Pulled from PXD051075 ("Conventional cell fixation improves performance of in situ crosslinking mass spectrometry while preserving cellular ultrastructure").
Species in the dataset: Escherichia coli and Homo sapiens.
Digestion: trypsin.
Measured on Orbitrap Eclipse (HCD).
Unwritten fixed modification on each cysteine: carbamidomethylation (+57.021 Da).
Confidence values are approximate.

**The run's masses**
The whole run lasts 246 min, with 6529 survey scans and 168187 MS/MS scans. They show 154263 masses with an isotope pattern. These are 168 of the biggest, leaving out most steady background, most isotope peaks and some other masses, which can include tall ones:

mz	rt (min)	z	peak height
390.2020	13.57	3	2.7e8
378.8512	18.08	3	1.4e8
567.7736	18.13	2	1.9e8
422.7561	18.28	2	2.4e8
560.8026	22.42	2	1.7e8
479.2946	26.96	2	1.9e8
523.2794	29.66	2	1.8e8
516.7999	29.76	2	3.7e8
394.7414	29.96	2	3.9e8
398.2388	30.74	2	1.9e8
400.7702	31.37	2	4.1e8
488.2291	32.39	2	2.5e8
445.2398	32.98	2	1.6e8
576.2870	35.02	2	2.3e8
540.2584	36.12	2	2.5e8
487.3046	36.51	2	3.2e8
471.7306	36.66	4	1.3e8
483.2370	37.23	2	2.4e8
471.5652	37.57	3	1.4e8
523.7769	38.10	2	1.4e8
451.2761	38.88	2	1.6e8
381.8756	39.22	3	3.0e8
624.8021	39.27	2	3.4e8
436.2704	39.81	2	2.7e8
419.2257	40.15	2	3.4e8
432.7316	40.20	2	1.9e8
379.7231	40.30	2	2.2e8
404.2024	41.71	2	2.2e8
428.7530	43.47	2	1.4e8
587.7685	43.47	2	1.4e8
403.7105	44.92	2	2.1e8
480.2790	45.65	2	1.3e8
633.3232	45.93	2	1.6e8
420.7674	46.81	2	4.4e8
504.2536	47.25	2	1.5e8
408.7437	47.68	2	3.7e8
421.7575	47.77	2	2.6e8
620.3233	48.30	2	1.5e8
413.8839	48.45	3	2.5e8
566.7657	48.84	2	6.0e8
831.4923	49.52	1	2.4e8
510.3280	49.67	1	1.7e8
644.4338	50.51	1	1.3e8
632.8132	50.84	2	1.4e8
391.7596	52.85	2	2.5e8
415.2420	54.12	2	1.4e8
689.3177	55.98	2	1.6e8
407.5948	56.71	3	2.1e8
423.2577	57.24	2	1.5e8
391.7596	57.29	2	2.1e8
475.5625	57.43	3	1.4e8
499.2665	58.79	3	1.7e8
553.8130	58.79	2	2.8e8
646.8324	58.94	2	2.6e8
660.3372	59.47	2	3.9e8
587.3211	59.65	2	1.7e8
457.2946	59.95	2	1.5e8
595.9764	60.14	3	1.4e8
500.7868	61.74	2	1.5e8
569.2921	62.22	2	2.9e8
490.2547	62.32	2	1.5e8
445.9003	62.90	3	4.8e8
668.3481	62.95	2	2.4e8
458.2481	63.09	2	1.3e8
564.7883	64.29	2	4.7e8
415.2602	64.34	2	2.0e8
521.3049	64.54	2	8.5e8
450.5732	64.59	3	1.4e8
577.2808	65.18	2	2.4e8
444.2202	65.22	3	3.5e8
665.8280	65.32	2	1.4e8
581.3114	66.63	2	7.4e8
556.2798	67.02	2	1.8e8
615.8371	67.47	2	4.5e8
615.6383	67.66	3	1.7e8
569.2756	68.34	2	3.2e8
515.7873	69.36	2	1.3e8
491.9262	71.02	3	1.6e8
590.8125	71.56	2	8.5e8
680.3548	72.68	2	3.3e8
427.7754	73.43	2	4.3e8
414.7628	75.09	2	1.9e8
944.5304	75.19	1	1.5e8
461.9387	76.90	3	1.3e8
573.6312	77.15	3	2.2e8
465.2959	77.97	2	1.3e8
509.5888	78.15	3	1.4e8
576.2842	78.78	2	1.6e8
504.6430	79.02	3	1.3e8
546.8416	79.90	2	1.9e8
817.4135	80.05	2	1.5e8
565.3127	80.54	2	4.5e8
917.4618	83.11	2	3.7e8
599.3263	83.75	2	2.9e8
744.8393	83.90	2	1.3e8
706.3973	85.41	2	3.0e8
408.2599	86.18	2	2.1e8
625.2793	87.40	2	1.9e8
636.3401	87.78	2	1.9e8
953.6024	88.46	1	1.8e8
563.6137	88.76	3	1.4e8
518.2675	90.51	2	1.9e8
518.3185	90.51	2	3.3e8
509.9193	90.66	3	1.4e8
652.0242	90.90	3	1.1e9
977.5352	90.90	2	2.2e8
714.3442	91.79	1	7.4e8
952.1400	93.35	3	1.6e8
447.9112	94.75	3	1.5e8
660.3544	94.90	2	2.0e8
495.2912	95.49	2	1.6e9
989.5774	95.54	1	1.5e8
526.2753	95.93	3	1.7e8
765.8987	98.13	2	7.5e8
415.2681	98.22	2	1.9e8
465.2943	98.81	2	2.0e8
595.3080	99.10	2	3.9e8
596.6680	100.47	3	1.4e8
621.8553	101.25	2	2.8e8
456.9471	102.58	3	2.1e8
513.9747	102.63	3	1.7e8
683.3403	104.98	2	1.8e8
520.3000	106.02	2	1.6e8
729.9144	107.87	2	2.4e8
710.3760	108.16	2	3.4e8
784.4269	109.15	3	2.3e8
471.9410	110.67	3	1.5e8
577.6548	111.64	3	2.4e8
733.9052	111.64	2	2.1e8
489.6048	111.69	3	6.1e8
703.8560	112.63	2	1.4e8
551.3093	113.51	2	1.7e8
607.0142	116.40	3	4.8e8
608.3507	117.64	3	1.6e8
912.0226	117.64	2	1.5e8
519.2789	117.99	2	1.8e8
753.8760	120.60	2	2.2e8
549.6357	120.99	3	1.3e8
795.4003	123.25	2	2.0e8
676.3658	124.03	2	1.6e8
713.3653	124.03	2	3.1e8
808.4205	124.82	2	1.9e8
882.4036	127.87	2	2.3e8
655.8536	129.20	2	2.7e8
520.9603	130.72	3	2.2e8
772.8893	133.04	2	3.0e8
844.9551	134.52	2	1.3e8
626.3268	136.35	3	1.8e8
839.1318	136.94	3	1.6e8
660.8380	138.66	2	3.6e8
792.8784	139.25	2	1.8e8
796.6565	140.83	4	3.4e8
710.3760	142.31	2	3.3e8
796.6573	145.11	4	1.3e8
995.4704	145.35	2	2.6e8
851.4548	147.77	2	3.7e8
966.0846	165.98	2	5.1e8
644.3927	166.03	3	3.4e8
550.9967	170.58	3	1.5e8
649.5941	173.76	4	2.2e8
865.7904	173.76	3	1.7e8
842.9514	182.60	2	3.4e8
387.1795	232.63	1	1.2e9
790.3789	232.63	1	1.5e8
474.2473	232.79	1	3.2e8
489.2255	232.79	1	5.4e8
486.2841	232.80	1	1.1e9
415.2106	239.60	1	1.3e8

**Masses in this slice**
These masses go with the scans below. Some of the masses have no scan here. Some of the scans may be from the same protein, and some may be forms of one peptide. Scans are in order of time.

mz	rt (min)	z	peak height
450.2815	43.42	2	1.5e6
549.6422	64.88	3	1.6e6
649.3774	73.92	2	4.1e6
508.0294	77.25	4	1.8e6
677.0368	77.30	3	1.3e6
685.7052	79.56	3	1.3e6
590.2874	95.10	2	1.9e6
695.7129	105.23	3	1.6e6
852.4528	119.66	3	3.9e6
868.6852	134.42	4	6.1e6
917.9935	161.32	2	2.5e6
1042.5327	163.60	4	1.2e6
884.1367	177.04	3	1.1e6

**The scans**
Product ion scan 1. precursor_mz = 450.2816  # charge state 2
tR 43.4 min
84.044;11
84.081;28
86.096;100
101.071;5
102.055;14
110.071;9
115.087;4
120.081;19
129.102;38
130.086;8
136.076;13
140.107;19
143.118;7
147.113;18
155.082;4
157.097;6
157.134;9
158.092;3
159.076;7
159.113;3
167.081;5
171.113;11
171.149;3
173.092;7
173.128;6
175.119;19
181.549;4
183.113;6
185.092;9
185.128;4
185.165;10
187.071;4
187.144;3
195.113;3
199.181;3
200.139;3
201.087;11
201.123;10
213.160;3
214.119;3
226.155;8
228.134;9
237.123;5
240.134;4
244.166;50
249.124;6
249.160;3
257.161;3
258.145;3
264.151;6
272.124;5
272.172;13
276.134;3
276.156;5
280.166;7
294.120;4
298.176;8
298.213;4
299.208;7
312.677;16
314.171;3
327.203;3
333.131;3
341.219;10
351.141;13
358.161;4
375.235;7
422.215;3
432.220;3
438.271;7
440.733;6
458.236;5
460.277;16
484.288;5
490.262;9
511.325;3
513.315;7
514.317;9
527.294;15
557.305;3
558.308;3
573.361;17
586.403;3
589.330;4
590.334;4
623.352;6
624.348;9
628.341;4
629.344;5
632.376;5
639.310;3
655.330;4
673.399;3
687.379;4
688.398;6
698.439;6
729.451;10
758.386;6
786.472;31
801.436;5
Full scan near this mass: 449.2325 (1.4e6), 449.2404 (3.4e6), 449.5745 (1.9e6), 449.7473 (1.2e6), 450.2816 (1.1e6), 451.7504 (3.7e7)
Ions assigned:
86.096  imm(L/I)
129.102  y1-H2O
786.472  y7
84.081  imm(K-NH3)
147.113  y1
573.361  y4
460.277  y3
102.055  imm(E)
84.044  imm(E-H2O)
171.113  b2
729.451  y6
228.134  b3
130.086  y1-NH3
143.118  a2
299.208  a4
276.156  y2
327.203  b4
214.119  int(GGV)
200.139  a3
258.145  y2-H2O
Likeliest peptide: LGGVIK(+56.03)EK (prob. 90%)

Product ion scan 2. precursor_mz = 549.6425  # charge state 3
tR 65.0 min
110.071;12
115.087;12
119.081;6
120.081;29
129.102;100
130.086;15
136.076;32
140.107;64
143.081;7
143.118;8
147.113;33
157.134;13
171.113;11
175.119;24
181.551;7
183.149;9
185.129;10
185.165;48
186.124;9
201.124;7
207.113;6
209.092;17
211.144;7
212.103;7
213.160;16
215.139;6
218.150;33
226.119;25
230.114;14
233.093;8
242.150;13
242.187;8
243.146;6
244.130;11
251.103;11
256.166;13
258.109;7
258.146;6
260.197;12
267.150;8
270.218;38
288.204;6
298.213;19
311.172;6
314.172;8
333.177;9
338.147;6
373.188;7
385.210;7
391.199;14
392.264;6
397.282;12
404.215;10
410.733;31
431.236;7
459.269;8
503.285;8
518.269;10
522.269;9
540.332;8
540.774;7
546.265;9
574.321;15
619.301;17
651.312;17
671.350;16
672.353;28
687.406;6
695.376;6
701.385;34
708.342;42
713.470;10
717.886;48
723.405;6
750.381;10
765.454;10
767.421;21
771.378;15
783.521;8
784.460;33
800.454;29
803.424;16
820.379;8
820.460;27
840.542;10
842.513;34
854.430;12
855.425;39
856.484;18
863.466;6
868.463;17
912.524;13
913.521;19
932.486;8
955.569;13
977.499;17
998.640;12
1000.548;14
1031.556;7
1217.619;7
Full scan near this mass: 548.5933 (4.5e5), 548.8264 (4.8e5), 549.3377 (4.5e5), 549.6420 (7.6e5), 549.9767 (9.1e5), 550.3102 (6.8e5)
Ions assigned:
129.102  y1-H2O
185.165  a2
717.886  y13(2+)
147.113  y1
784.460  y8
218.150  y2
767.421  y14(2+)
213.160  b2
130.086  y1-NH3
574.321  y6
242.150  int(AVA)
397.282  b3
110.071  imm(H)
404.215  y4
333.177  y3
522.269  int(K(+56.03)EAH)
503.285  y5
385.210  int(K(+56.03)EA)
201.124  y2-NH3
258.109  int(ADA)
338.147  int(EAH)
863.466  b7
687.406  y7
Likeliest peptide: IVK(+56.03)EAHEPLAVADAK (prob. 90%)

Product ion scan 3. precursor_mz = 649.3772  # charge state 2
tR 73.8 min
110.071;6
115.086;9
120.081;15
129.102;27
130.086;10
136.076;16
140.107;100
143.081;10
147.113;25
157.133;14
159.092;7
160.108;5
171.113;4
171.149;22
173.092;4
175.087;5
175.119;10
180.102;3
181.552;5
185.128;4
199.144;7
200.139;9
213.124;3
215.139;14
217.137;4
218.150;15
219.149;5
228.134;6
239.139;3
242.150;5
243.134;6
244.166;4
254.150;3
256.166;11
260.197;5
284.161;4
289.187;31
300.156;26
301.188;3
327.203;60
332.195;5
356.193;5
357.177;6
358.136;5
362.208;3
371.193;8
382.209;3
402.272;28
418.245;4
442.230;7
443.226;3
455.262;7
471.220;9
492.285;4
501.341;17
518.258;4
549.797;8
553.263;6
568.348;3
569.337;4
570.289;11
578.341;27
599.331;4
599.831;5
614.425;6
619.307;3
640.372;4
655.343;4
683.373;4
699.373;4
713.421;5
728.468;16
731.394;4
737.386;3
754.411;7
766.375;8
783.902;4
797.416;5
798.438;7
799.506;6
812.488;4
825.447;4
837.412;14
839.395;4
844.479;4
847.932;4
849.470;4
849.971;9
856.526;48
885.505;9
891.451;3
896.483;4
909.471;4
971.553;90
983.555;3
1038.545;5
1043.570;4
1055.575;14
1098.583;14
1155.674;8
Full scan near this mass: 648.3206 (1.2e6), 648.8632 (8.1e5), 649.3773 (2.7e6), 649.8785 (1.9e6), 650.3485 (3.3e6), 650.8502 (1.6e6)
Ions assigned:
971.553  y10
327.203  b3
856.526  y9
289.187  y3
402.272  y4
129.102  y1-H2O
578.341  y11(2+)
300.156  int(K(+56.03)D)
147.113  y1
501.341  y5
728.468  y7
218.150  y2
157.133  int(IA-CO)
256.166  int(AK(+56.03))
570.289  b6
130.086  y1-NH3
143.081  b2
200.139  y2-H2O
115.086  a2
1155.674  y11
371.193  int(AK(+56.03)D)
442.230  b4
357.177  int(K(+56.03)DG)
799.506  y8
614.425  y6
553.263  b6-NH3
228.134  int(NI)
358.136  int(DGAN)
356.193  int(GANI)
797.416  b8
640.372  precursor-H2O(2+)
569.337  y11-H2O(2+)
185.128  int(IA)
896.483  b9
Likeliest peptide: AAK(+56.03)DGANIVIAAK (prob. 90%)

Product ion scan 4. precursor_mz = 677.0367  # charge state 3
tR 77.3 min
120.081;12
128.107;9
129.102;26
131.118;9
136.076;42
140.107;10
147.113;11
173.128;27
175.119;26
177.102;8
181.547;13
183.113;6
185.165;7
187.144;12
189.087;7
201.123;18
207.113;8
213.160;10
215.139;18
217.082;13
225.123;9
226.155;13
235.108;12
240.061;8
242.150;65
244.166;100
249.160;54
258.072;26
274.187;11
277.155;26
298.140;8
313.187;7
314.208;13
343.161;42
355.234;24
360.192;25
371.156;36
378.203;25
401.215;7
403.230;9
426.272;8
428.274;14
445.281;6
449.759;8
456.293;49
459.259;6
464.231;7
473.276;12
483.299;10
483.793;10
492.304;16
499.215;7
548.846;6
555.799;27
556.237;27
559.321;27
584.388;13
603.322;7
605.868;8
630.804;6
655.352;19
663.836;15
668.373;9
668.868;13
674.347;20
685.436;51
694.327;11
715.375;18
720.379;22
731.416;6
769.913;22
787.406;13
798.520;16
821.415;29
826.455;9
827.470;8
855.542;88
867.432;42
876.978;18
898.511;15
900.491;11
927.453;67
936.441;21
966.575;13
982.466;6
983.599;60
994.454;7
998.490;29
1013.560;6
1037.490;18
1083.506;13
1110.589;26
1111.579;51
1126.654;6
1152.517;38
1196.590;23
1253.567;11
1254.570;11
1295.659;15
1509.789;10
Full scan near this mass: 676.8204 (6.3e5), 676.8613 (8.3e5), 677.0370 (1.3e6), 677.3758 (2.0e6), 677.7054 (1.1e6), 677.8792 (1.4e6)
Ions assigned:
244.166  y2
249.160  a2
136.076  imm(Y)
371.156  int(DAPS)
555.799  y10(2+)
129.102  y1-H2O
1110.589  y10
277.155  b2
360.192  b3-H2O
378.203  b3
720.379  y13(2+)
769.913  y14(2+)
876.978  y16(2+)
663.836  y12(2+)
898.511  y8
226.155  y2-H2O
314.208  int(TLV)
473.276  b4-H2O
147.113  y1
826.455  y15(2+)
827.470  y7
449.759  y8(2+)
Likeliest peptide: LYTLVLTDPDAPSRKDPK (prob. 99%)
Likely co-fragmented peptide: VTDTDFDGVEVR, 2+, precursor 676.82. Ions: y1 175.119, b2 201.123, y2 274.187, y3 403.230, y5 559.321, y6 674.347, y7 821.415, y8 936.441, y9 1037.490, y10 1152.517, y11 1253.567

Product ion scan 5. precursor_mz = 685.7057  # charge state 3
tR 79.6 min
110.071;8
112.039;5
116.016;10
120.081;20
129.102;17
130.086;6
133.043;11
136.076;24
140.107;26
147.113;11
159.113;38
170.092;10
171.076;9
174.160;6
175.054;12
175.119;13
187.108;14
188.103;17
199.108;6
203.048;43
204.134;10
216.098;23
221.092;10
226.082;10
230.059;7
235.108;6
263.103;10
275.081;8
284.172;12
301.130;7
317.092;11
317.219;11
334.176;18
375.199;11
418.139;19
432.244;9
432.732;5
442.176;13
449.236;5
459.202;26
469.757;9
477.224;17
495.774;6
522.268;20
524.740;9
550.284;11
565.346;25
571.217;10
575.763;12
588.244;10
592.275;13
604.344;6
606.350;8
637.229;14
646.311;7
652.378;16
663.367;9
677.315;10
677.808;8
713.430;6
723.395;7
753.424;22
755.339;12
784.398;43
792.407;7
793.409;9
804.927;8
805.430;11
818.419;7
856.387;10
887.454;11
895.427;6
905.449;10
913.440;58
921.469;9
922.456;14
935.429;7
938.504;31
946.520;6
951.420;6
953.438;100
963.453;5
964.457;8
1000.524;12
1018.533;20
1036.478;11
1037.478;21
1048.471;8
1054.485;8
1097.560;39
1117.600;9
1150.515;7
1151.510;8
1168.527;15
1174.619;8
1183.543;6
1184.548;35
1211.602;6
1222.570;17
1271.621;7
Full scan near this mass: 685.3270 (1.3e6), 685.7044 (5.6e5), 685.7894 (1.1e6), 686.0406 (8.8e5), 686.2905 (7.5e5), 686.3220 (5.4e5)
Ions assigned:
938.504  y8
459.202  int(YHAS)
565.346  y4
136.076  imm(Y)
753.424  y6
1018.533  b9
334.176  b3
129.102  y1-H2O
652.378  y5
1000.524  b9-H2O
284.172  y2
147.113  y1
805.430  y14(2+) iso1
905.449  b8
221.092  b2
432.244  y7-H2O(2+)
1117.600  b10
921.469  y8-NH3
469.757  y8(2+)
110.071  imm(H)
804.927  y14(2+)
1174.619  b11
723.395  y13(2+)
818.419  b7
946.520  y17(2+)
130.086  y1-NH3
432.732  y7-NH3(2+)
Likeliest peptide: YGLIYHASLVGQTSPK(+56.03)HK (prob. 90%)

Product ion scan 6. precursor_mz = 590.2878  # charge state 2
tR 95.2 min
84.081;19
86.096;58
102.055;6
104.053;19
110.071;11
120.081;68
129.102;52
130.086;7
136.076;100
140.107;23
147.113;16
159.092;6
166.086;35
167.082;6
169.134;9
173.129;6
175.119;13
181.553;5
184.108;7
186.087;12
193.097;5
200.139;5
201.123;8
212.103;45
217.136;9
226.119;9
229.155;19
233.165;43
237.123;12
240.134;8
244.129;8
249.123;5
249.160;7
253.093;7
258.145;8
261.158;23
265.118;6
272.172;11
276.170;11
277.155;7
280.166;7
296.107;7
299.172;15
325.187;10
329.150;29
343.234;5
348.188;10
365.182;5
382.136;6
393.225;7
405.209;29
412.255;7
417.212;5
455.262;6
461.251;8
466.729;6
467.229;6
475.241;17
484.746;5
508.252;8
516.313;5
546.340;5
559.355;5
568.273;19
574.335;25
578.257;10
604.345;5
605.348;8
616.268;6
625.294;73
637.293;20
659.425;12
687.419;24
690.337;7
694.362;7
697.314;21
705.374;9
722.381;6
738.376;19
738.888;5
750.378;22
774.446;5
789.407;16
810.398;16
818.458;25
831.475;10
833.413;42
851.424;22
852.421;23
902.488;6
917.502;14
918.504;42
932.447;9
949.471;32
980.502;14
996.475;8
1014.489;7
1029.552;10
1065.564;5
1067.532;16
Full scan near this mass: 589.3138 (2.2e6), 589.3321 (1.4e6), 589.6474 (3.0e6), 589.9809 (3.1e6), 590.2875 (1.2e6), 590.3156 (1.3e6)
Ions assigned:
136.076  imm(Y)
120.081  imm(F)
86.096  imm(L/I)
833.413  b7-H2O
166.086  y1
329.150  y2
852.421  b7 iso1
851.424  b7
750.378  b6
637.293  b5
110.071  imm(H)
508.252  b4
996.475  b8-H2O
393.225  b3
1014.489  b8
382.136  int(HDE)
102.055  imm(E)
722.381  a6
417.212  b7-H2O(2+)
Likeliest peptide: AK(+56.03)HDELTYF (prob. 85%)

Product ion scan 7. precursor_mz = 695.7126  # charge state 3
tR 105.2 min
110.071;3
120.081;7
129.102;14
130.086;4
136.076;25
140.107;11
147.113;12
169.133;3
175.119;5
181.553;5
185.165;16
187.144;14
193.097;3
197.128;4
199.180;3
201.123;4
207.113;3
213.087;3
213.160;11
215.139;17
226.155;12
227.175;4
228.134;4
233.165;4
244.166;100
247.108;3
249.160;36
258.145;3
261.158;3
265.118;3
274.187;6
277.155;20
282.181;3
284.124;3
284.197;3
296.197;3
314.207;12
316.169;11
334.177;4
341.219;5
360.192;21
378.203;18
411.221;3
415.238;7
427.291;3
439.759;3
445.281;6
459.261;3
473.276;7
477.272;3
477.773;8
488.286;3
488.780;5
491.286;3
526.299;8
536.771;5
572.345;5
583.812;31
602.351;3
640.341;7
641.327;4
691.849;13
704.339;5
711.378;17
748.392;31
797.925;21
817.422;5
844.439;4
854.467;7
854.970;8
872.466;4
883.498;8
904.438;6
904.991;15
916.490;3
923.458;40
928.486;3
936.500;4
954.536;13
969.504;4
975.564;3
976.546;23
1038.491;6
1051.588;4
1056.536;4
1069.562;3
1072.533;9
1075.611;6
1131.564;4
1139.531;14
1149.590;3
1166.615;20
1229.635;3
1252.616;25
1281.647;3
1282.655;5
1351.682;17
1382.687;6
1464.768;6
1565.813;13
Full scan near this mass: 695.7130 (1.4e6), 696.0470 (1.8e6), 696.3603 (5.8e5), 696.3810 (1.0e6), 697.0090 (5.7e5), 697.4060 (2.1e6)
Compared with scan 4, the neutral mass is about 56.03 Da heavier. Recurring here: that scan's b2, b3, y1 and y2. Moved by the same mass, divided by the ion's charge: that scan's y7 to 883.498, y8 to 954.536, y8(2+) to 477.773, y10 to 1166.615, y10(2+) to 583.812.
Ions assigned:
244.166  y2
249.160  a2
583.812  y10(2+)
748.392  y13(2+)
136.076  imm(Y)
360.192  b3-H2O
797.925  y14(2+)
1166.615  y10
277.155  b2
378.203  b3
215.139  int(TL)
185.165  int(LV-CO)
904.991  y16(2+)
129.102  y1-H2O
187.144  int(TL-CO)
954.536  y8
691.849  y12(2+)
314.207  int(TLV)
147.113  y1
226.155  y2-H2O
213.160  int(LV)
854.970  b15-H2O(2+)
477.773  y8(2+)
883.498  y7
640.341  int(PSRK(+56.03)D)
473.276  b4-H2O
854.467  y15(2+)
1382.687  y12
1282.655  y11 iso1
572.345  b5-H2O
197.128  int(TL-H2O)
130.086  y1-NH3
641.327  y11(2+)
1281.647  y11
477.272  int(YTLV)
491.286  b4
1149.590  y10-NH3
296.197  int(TLV-H2O)
427.291  int(TLVL)
265.118  int(YT)
284.124  int(PDA)
1069.562  y9
213.087  int(DP)
247.108  int(YT-H2O)
Likeliest peptide: LYTLVLTDPDAPSRK(+56.03)DPK (prob. 80%)

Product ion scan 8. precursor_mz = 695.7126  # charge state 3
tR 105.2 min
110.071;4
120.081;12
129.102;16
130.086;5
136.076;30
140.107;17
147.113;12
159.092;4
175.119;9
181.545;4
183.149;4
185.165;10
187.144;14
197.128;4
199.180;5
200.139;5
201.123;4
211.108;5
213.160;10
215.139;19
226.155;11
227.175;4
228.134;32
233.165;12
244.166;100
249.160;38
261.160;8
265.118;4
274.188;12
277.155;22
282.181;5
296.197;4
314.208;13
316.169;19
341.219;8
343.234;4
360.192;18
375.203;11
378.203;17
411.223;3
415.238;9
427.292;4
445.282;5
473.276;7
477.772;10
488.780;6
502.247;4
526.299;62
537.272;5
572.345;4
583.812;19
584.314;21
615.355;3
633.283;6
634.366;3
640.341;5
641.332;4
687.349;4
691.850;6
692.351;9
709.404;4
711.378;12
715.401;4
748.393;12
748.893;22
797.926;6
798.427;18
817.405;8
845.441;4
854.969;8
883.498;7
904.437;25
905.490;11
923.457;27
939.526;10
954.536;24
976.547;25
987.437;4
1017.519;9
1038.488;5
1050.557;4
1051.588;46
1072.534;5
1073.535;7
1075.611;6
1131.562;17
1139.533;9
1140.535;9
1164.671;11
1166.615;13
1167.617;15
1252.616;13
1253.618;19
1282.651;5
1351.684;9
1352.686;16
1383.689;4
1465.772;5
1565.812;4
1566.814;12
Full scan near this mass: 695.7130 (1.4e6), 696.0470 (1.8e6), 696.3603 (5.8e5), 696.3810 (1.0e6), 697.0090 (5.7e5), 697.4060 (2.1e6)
Relative to scan 4, this peptide measures about 56.03 Da heavier. Shared peaks include that scan's b2, b3, y1 and y2. Shifted by that mass, divided by the ion's charge: that scan's y7 to 883.498, y8 to 954.536, y8(2+) to 477.772, y10 to 1166.615, y10(2+) to 583.812.
Ions assigned:
244.166  y2
249.160  a2
136.076  imm(Y)
954.536  y8
277.155  b2
748.893  y13(2+) iso1
584.314  y10(2+) iso1
583.812  y10(2+)
360.192  b3-H2O
378.203  b3
129.102  y1-H2O
1167.617  y10 iso1
1166.615  y10
314.208  int(TLV)
748.393  y13(2+)
147.113  y1
226.155  y2-H2O
477.772  y8(2+)
692.351  y12(2+) iso1
854.969  b15-H2O(2+)
473.276  b4-H2O
883.498  y7
797.926  y14(2+)
691.850  y12(2+)
130.086  y1-NH3
640.341  int(PSRK(+56.03)D)
296.197  int(TLV-H2O)
572.345  b5-H2O
641.332  y11(2+)
427.292  int(TLVL)
Likeliest peptide: LYTLVLTDPDAPSRK(+56.03)DPK (prob. 55%) or LYTLVLTDDPAPSRK(+56.03)DPK (prob. 25%)
These differ by one swap of neighbours.

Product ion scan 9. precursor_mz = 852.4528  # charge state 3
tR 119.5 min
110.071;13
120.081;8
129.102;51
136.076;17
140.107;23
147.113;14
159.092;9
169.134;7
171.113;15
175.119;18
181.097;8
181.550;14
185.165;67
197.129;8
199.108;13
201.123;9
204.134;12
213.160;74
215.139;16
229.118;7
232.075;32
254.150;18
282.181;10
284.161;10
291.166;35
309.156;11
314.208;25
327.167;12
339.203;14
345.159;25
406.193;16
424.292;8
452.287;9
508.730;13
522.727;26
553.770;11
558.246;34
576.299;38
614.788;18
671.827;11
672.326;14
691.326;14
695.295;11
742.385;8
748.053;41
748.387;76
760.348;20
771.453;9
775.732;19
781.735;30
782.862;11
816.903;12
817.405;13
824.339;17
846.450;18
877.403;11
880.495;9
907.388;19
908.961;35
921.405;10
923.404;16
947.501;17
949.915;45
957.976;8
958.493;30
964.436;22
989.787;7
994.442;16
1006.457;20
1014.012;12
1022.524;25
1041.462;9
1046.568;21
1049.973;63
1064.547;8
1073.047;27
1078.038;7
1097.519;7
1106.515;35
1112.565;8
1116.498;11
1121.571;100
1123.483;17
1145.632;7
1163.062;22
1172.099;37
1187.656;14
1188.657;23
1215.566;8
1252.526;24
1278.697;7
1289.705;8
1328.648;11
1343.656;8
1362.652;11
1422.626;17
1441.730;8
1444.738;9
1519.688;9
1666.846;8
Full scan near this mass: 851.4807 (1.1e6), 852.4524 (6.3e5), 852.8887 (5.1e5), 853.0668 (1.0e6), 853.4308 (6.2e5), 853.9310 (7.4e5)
Ions assigned:
1121.571  y20(2+)
748.387  y20(3+) iso1
213.160  b2
185.165  a2
129.102  y1-H2O
748.053  y20(3+)
576.299  y6
1172.099  y21(2+)
908.961  y16(2+)
291.166  y3
958.493  y17(2+)
781.735  y21(3+)
1073.047  y19(2+)
314.208  b3
1022.524  y18(2+)
964.436  y9
846.450  precursor-H2O(3+)
406.193  y4
691.326  y7
147.113  y1
817.405  y15(2+) iso1
1014.012  y18-NH3(2+)
204.134  y2
816.903  y15(2+)
327.167  int(PTQ)
877.403  y8
309.156  int(PTQ-H2O)
1362.652  y13
159.092  imm(W)
1112.565  y20-H2O(2+)
Likeliest peptide: VLTPTQVK(+56.03)NRPTSISWDGLDSGK (prob. 90%)

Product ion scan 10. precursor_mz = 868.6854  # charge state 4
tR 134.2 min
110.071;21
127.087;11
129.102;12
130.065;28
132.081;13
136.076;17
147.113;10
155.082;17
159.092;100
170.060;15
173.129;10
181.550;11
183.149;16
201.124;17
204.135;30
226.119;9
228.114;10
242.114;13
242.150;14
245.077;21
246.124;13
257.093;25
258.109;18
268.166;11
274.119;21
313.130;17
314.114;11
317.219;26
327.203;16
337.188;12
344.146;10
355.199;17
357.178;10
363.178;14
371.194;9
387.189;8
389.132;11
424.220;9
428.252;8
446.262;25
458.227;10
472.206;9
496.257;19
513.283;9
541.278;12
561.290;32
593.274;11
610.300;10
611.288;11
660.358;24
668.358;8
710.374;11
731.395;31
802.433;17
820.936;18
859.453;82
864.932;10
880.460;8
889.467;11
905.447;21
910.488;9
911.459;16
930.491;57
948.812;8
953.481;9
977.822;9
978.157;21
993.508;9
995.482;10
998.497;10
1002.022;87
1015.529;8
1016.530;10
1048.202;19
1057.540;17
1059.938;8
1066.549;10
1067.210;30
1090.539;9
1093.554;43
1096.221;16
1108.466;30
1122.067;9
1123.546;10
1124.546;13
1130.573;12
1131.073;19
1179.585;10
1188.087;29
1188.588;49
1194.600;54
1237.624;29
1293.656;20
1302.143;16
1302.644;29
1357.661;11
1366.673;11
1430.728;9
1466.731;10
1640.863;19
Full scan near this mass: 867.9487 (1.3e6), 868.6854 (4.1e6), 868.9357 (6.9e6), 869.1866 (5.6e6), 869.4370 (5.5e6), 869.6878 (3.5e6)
Ions assigned:
159.092  imm(W)
1002.022  y19(2+)
859.453  y9
930.491  y10
1194.600  y12
1188.588  y22(2+) iso1
1093.554  y11
561.290  y5
731.395  y7
204.135  y2
1188.087  y22(2+)
1302.644  y24(2+) iso1
1237.624  y23(2+)
317.219  y3
446.262  y4
660.358  y6
978.157  y27(3+) iso1
245.077  int(DE)
274.119  b2
110.071  imm(H)
1131.073  y21(2+) iso1
1640.863  y16
258.109  int(QE)
820.936  y16(2+)
155.082  int(GP)
201.124  int(LS)
1057.540  y20-NH3(2+)
136.076  imm(Y)
802.433  y8
355.199  int(SGPL)
313.130  b3-H2O
1302.143  y24(2+)
242.150  int(LQ)
363.178  int(PQH)
242.114  int(SGP)
246.124  a2
541.278  b5
129.102  y1-H2O
1130.573  y21(2+)
889.467  y17(2+)
710.374  int(PQHPLH)
127.087  int(GP-CO)
268.166  int(GPL)
1357.661  y25-NH3(2+)
357.178  int(QEV)
173.129  int(LS-CO)
458.227  int(SLQE)
998.497  b9
344.146  int(EVD)
610.300  b6-H2O
147.113  y1
226.119  int(QP)
1122.067  y21-NH3(2+)
1430.728  y14
472.206  int(QEVD)
371.194  int(LQE)
993.508  y19-NH3(2+)
513.283  a5
977.822  y27(3+)
668.358  int(PLSLQE)
880.460  y17-H2O(2+)
948.812  y26(3+)
428.252  y4-H2O
Likeliest peptide: WSGPLSLQEVDEQPQHPLHVTYAGAAVDELGK (prob. 99%)

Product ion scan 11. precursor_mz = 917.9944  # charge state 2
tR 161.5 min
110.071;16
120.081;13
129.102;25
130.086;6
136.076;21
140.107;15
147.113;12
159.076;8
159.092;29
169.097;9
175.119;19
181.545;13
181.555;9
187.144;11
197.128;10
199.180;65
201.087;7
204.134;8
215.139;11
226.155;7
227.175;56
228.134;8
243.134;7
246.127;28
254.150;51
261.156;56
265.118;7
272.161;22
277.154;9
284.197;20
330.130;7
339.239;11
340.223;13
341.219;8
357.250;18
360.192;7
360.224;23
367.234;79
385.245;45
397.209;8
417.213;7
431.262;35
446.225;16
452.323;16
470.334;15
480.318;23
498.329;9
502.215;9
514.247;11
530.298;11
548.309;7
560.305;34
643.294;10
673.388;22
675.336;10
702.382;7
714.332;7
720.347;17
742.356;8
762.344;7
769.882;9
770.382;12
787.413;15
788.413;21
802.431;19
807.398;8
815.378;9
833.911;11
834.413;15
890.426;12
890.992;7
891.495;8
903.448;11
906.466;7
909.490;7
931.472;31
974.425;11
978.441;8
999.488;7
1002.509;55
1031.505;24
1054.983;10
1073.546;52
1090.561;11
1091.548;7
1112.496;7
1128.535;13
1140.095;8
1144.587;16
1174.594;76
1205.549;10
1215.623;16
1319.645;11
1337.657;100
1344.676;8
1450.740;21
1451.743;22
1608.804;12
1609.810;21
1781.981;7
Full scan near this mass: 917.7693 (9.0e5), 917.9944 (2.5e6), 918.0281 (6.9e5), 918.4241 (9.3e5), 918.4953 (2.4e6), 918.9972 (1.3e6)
Ions assigned:
1337.657  y13
367.234  b4-H2O
1174.594  y12
199.180  a2
261.156  y3
227.175  b2
1002.509  y10
1073.546  y11
254.150  int(LGT-H2O)
385.245  b4
431.262  y5
560.305  y6
931.472  y9
129.102  y1-H2O
480.318  b5-H2O
360.224  y4
272.161  int(LGT)
1451.743  y14 iso1
673.388  y7
136.076  imm(Y)
1609.810  y16 iso1
1450.740  y14
284.197  b3
802.431  y8
357.250  a4
1144.587  b11-H2O
470.334  a5
1608.804  y16
147.113  y1
187.144  int(TI-CO)
215.139  int(TI)
1319.645  y13-H2O
197.128  int(TI-H2O)
498.329  b5
277.154  int(IY)
228.134  int(AVG)
204.134  y2
159.076  int(GT)
330.130  int(AEE)
201.087  int(AE)
265.118  int(YT)
243.134  int(EI)
130.086  y1-NH3
Likeliest peptide: LLGTIYTAAEEIEAVGGK (prob. 99%)

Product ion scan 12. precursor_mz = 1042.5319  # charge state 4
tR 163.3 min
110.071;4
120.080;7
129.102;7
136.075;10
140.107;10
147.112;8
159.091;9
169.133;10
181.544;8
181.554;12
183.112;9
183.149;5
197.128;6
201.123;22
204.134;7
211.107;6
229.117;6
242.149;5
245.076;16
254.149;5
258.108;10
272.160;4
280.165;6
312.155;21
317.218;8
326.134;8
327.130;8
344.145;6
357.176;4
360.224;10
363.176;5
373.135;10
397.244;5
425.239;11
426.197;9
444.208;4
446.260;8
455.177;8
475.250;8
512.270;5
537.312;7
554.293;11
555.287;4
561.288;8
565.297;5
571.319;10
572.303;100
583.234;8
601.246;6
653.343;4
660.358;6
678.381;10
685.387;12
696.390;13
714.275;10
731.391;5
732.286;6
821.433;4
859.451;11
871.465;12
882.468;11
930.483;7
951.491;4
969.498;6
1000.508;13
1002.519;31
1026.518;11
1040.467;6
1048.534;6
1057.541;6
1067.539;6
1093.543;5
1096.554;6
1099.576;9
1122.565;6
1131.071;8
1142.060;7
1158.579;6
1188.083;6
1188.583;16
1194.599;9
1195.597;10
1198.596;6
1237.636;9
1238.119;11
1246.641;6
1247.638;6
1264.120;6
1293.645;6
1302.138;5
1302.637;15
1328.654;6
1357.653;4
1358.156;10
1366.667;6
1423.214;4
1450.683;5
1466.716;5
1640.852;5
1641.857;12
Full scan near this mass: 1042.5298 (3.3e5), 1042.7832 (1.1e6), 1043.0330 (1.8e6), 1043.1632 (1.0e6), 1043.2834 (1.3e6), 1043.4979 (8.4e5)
Compared with scan 10, the neutral mass is about 695.39 Da heavier. Shared peaks include that scan's y7, y9, y10, y11, y12, y16, y22(2+) and y24(2+). Shifted by that mass: that scan's b2 to 969.498 (b8 here).
Ions assigned:
312.155  b3
696.390  b6
859.451  y9
425.239  b4
1026.518  b9
882.468  b7
1358.156  y25-NH3(2+) iso1
1195.597  b21(2+)
571.319  int(LSK(+56.03)W)
373.135  int(DEQ)
678.381  b6-H2O
169.133  a2
136.075  imm(Y)
1194.599  y12
159.091  imm(W)
147.112  y1
446.260  y4
326.134  int(EVD-H2O)
317.218  y3
561.288  y5
204.134  y2
129.102  y1-H2O
930.483  y10
197.128  b2
969.498  b8
1264.120  b22(2+)
1057.541  y20-NH3(2+)
344.145  int(EVD)
660.358  y6
1188.083  y22(2+)
1122.565  b30(3+)
1640.852  y16
397.244  a4
242.149  int(AAV)
1093.543  y11
512.270  b5
731.391  y7
363.176  int(PQH)
1302.138  y24(2+)
653.343  b12-H2O(2+)
1357.653  y25-NH3(2+)
110.071  imm(H)
357.176  int(QEV)
951.491  b8-H2O
Likeliest peptide: PVDLSK(+56.03)WSGPLSLQEVDEQPQHPLHVTYAGAAVDELGK (prob. 90%)

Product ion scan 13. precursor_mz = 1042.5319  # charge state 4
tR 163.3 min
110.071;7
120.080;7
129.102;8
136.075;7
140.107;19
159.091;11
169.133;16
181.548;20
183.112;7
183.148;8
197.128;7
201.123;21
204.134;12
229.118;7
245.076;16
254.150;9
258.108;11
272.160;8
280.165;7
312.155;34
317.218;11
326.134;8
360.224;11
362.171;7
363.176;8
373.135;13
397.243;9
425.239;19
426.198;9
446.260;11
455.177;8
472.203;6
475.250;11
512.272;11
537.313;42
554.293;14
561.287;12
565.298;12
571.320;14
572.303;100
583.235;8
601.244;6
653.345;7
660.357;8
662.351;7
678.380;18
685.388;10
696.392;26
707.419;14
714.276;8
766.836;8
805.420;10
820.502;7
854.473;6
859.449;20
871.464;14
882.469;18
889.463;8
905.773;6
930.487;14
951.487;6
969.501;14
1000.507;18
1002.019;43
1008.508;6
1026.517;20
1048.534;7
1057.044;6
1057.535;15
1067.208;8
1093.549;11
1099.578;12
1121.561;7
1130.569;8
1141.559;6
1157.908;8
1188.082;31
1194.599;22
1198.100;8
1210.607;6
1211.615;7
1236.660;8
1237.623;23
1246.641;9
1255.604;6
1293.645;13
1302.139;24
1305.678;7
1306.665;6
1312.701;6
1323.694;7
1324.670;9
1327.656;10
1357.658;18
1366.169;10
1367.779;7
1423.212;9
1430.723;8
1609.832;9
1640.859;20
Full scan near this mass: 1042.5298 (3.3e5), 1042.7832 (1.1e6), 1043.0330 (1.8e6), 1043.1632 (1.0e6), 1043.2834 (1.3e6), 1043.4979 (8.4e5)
Same precursor as scan 12 and at about the same time. Shared peaks include that scan's y6, y9, y10, y11, y12, y16, y22(2+) and y24(2+).
Ions assigned:
1002.019  y19(2+)
312.155  b3
1188.082  y22(2+)
696.392  b6
1302.139  y24(2+)
1237.623  y23(2+)
1194.599  y12
201.123  int(LS)
859.449  y9
1026.517  b9
1640.859  y16
425.239  b4
678.380  b6-H2O
882.469  b7
1357.658  y25-NH3(2+)
245.076  int(DE)
169.133  a2
1057.535  y20-NH3(2+)
571.320  int(LSK(+56.03)W)
930.487  y10
969.501  b8
373.135  int(DEQ)
204.134  y2
561.287  y5
446.260  y4
512.272  b5
317.218  y3
1093.549  y11
258.108  int(QE)
159.091  imm(W)
1366.169  y25(2+)
397.243  a4
254.150  int(SK(+56.03)-H2O)
129.102  y1-H2O
1157.908  y32(3+)
1236.660  b11
889.463  y17(2+)
1430.723  y14
272.160  int(SK(+56.03))
363.176  int(PQH)
1130.569  y21(2+)
660.357  y6
1323.694  b12
1121.561  y21-H2O(2+)
1305.678  b12-H2O
229.118  int(DL)
662.351  b12(2+)
197.128  b2
183.112  int(LS-H2O)
653.345  b12-H2O(2+)
110.071  imm(H)
136.075  imm(Y)
1255.604  b22-NH3(2+)
472.203  int(QEVD)
1008.508  b9-H2O
1057.044  y20-H2O(2+)
854.473  a7
1306.665  b12-NH3
951.487  b8-H2O
Likeliest peptide: PVDLSK(+56.03)WSGPLSLQEVDEQPQHPLHVTYAGAAVDELGK (prob. 90%)

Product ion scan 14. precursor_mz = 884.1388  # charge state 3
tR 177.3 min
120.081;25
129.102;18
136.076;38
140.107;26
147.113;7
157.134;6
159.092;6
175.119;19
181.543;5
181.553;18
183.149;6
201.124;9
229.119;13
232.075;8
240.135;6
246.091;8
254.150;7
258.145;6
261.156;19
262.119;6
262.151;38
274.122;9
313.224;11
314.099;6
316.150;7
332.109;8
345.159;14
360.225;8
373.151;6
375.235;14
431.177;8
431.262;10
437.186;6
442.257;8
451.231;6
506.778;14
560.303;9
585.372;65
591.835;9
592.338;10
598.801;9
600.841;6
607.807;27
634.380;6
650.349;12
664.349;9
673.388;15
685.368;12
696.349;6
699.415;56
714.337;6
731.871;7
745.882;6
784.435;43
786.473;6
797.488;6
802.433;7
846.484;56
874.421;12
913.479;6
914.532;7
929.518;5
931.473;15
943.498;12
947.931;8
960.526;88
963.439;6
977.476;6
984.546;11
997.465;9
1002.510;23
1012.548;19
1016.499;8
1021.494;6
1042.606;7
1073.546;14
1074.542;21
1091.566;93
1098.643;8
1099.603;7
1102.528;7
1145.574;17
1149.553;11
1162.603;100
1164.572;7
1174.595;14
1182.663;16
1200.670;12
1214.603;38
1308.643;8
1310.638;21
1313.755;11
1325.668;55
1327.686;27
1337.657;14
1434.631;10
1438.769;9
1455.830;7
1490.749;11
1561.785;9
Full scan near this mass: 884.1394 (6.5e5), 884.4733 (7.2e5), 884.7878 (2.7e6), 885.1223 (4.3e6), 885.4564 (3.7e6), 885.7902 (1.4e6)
Against scan 11, this peptide measures about 815.42 Da heavier. Shared peaks include that scan's y6, y7, y8, y9, y10, y11, y12 and y13. Moved by the same mass: scan 11's b2 to 1042.606 (b9 here), b4 to 1200.670 (b11 here), b5 to 1313.755 (b12 here).
Ions assigned:
136.076  imm(Y)
1002.510  y10
261.156  y3
129.102  y1-H2O
1182.663  b11-H2O
673.388  y7
931.473  y9
1337.657  y13
1073.546  y11
1174.595  y12
1200.670  b11
1313.755  b12
431.262  y5
592.338  b11-H2O(2+) iso1
591.835  b11-H2O(2+)
560.303  y6
360.225  y4
802.433  y8
1042.606  b9
147.113  y1
600.841  b11(2+)
929.518  b8
Likeliest peptide: TAQPHPK(+56.03)LLGTIYTAAEEIEAVGGK (prob. 85%)

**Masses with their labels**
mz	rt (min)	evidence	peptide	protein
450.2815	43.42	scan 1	LGGVIK(+56.03)EK	NOP58
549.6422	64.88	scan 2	IVK(+56.03)EAHEPLAVADAK	NOP58
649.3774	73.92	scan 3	AAK(+56.03)DGANIVIAAK	HSDL2
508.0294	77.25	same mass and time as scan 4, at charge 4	LYTLVLTDPDAPSRKDPK	PEBP1
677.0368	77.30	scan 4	LYTLVLTDPDAPSRKDPK	PEBP1
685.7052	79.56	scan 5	YGLIYHASLVGQTSPK(+56.03)HK	NOP58
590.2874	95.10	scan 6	AK(+56.03)HDELTYF	CSTB
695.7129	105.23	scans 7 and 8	LYTLVLTDPDAPSRK(+56.03)DPK (uncertain)	PEBP1, if the peptide is right
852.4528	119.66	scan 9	VLTPTQVK(+56.03)NRPTSISWDGLDSGK	PEBP1
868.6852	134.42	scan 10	WSGPLSLQEVDEQPQHPLHVTYAGAAVDELGK	PEBP1
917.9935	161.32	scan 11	LLGTIYTAAEEIEAVGGK	HSDL2
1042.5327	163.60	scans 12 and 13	PVDLSK(+56.03)WSGPLSLQEVDEQPQHPLHVTYAGAAVDELGK	PEBP1
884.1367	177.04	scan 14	TAQPHPK(+56.03)LLGTIYTAAEEIEAVGGK	HSDL2

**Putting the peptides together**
- Scans 1, 2 and 5: 3 peptides of Nucleolar protein 58 (NOP58, Q9Y2X3). These scans cover residues 79-101 and 338-355 of its 529 residues.
- Scans 3, 11 and 14: 3 peptides of Hydroxysteroid dehydrogenase-like protein 2 (HSDL2, Q6YN16). These scans cover residues 30-67 of its 418 residues.
- Scans 4, 9, 10, 12 and 13: 4 peptides of Phosphatidylethanolamine-binding protein 1 (PEBP1, P30086). These scans cover residues 2-80 of its 187 residues. Scans 7 and 8 may belong here too.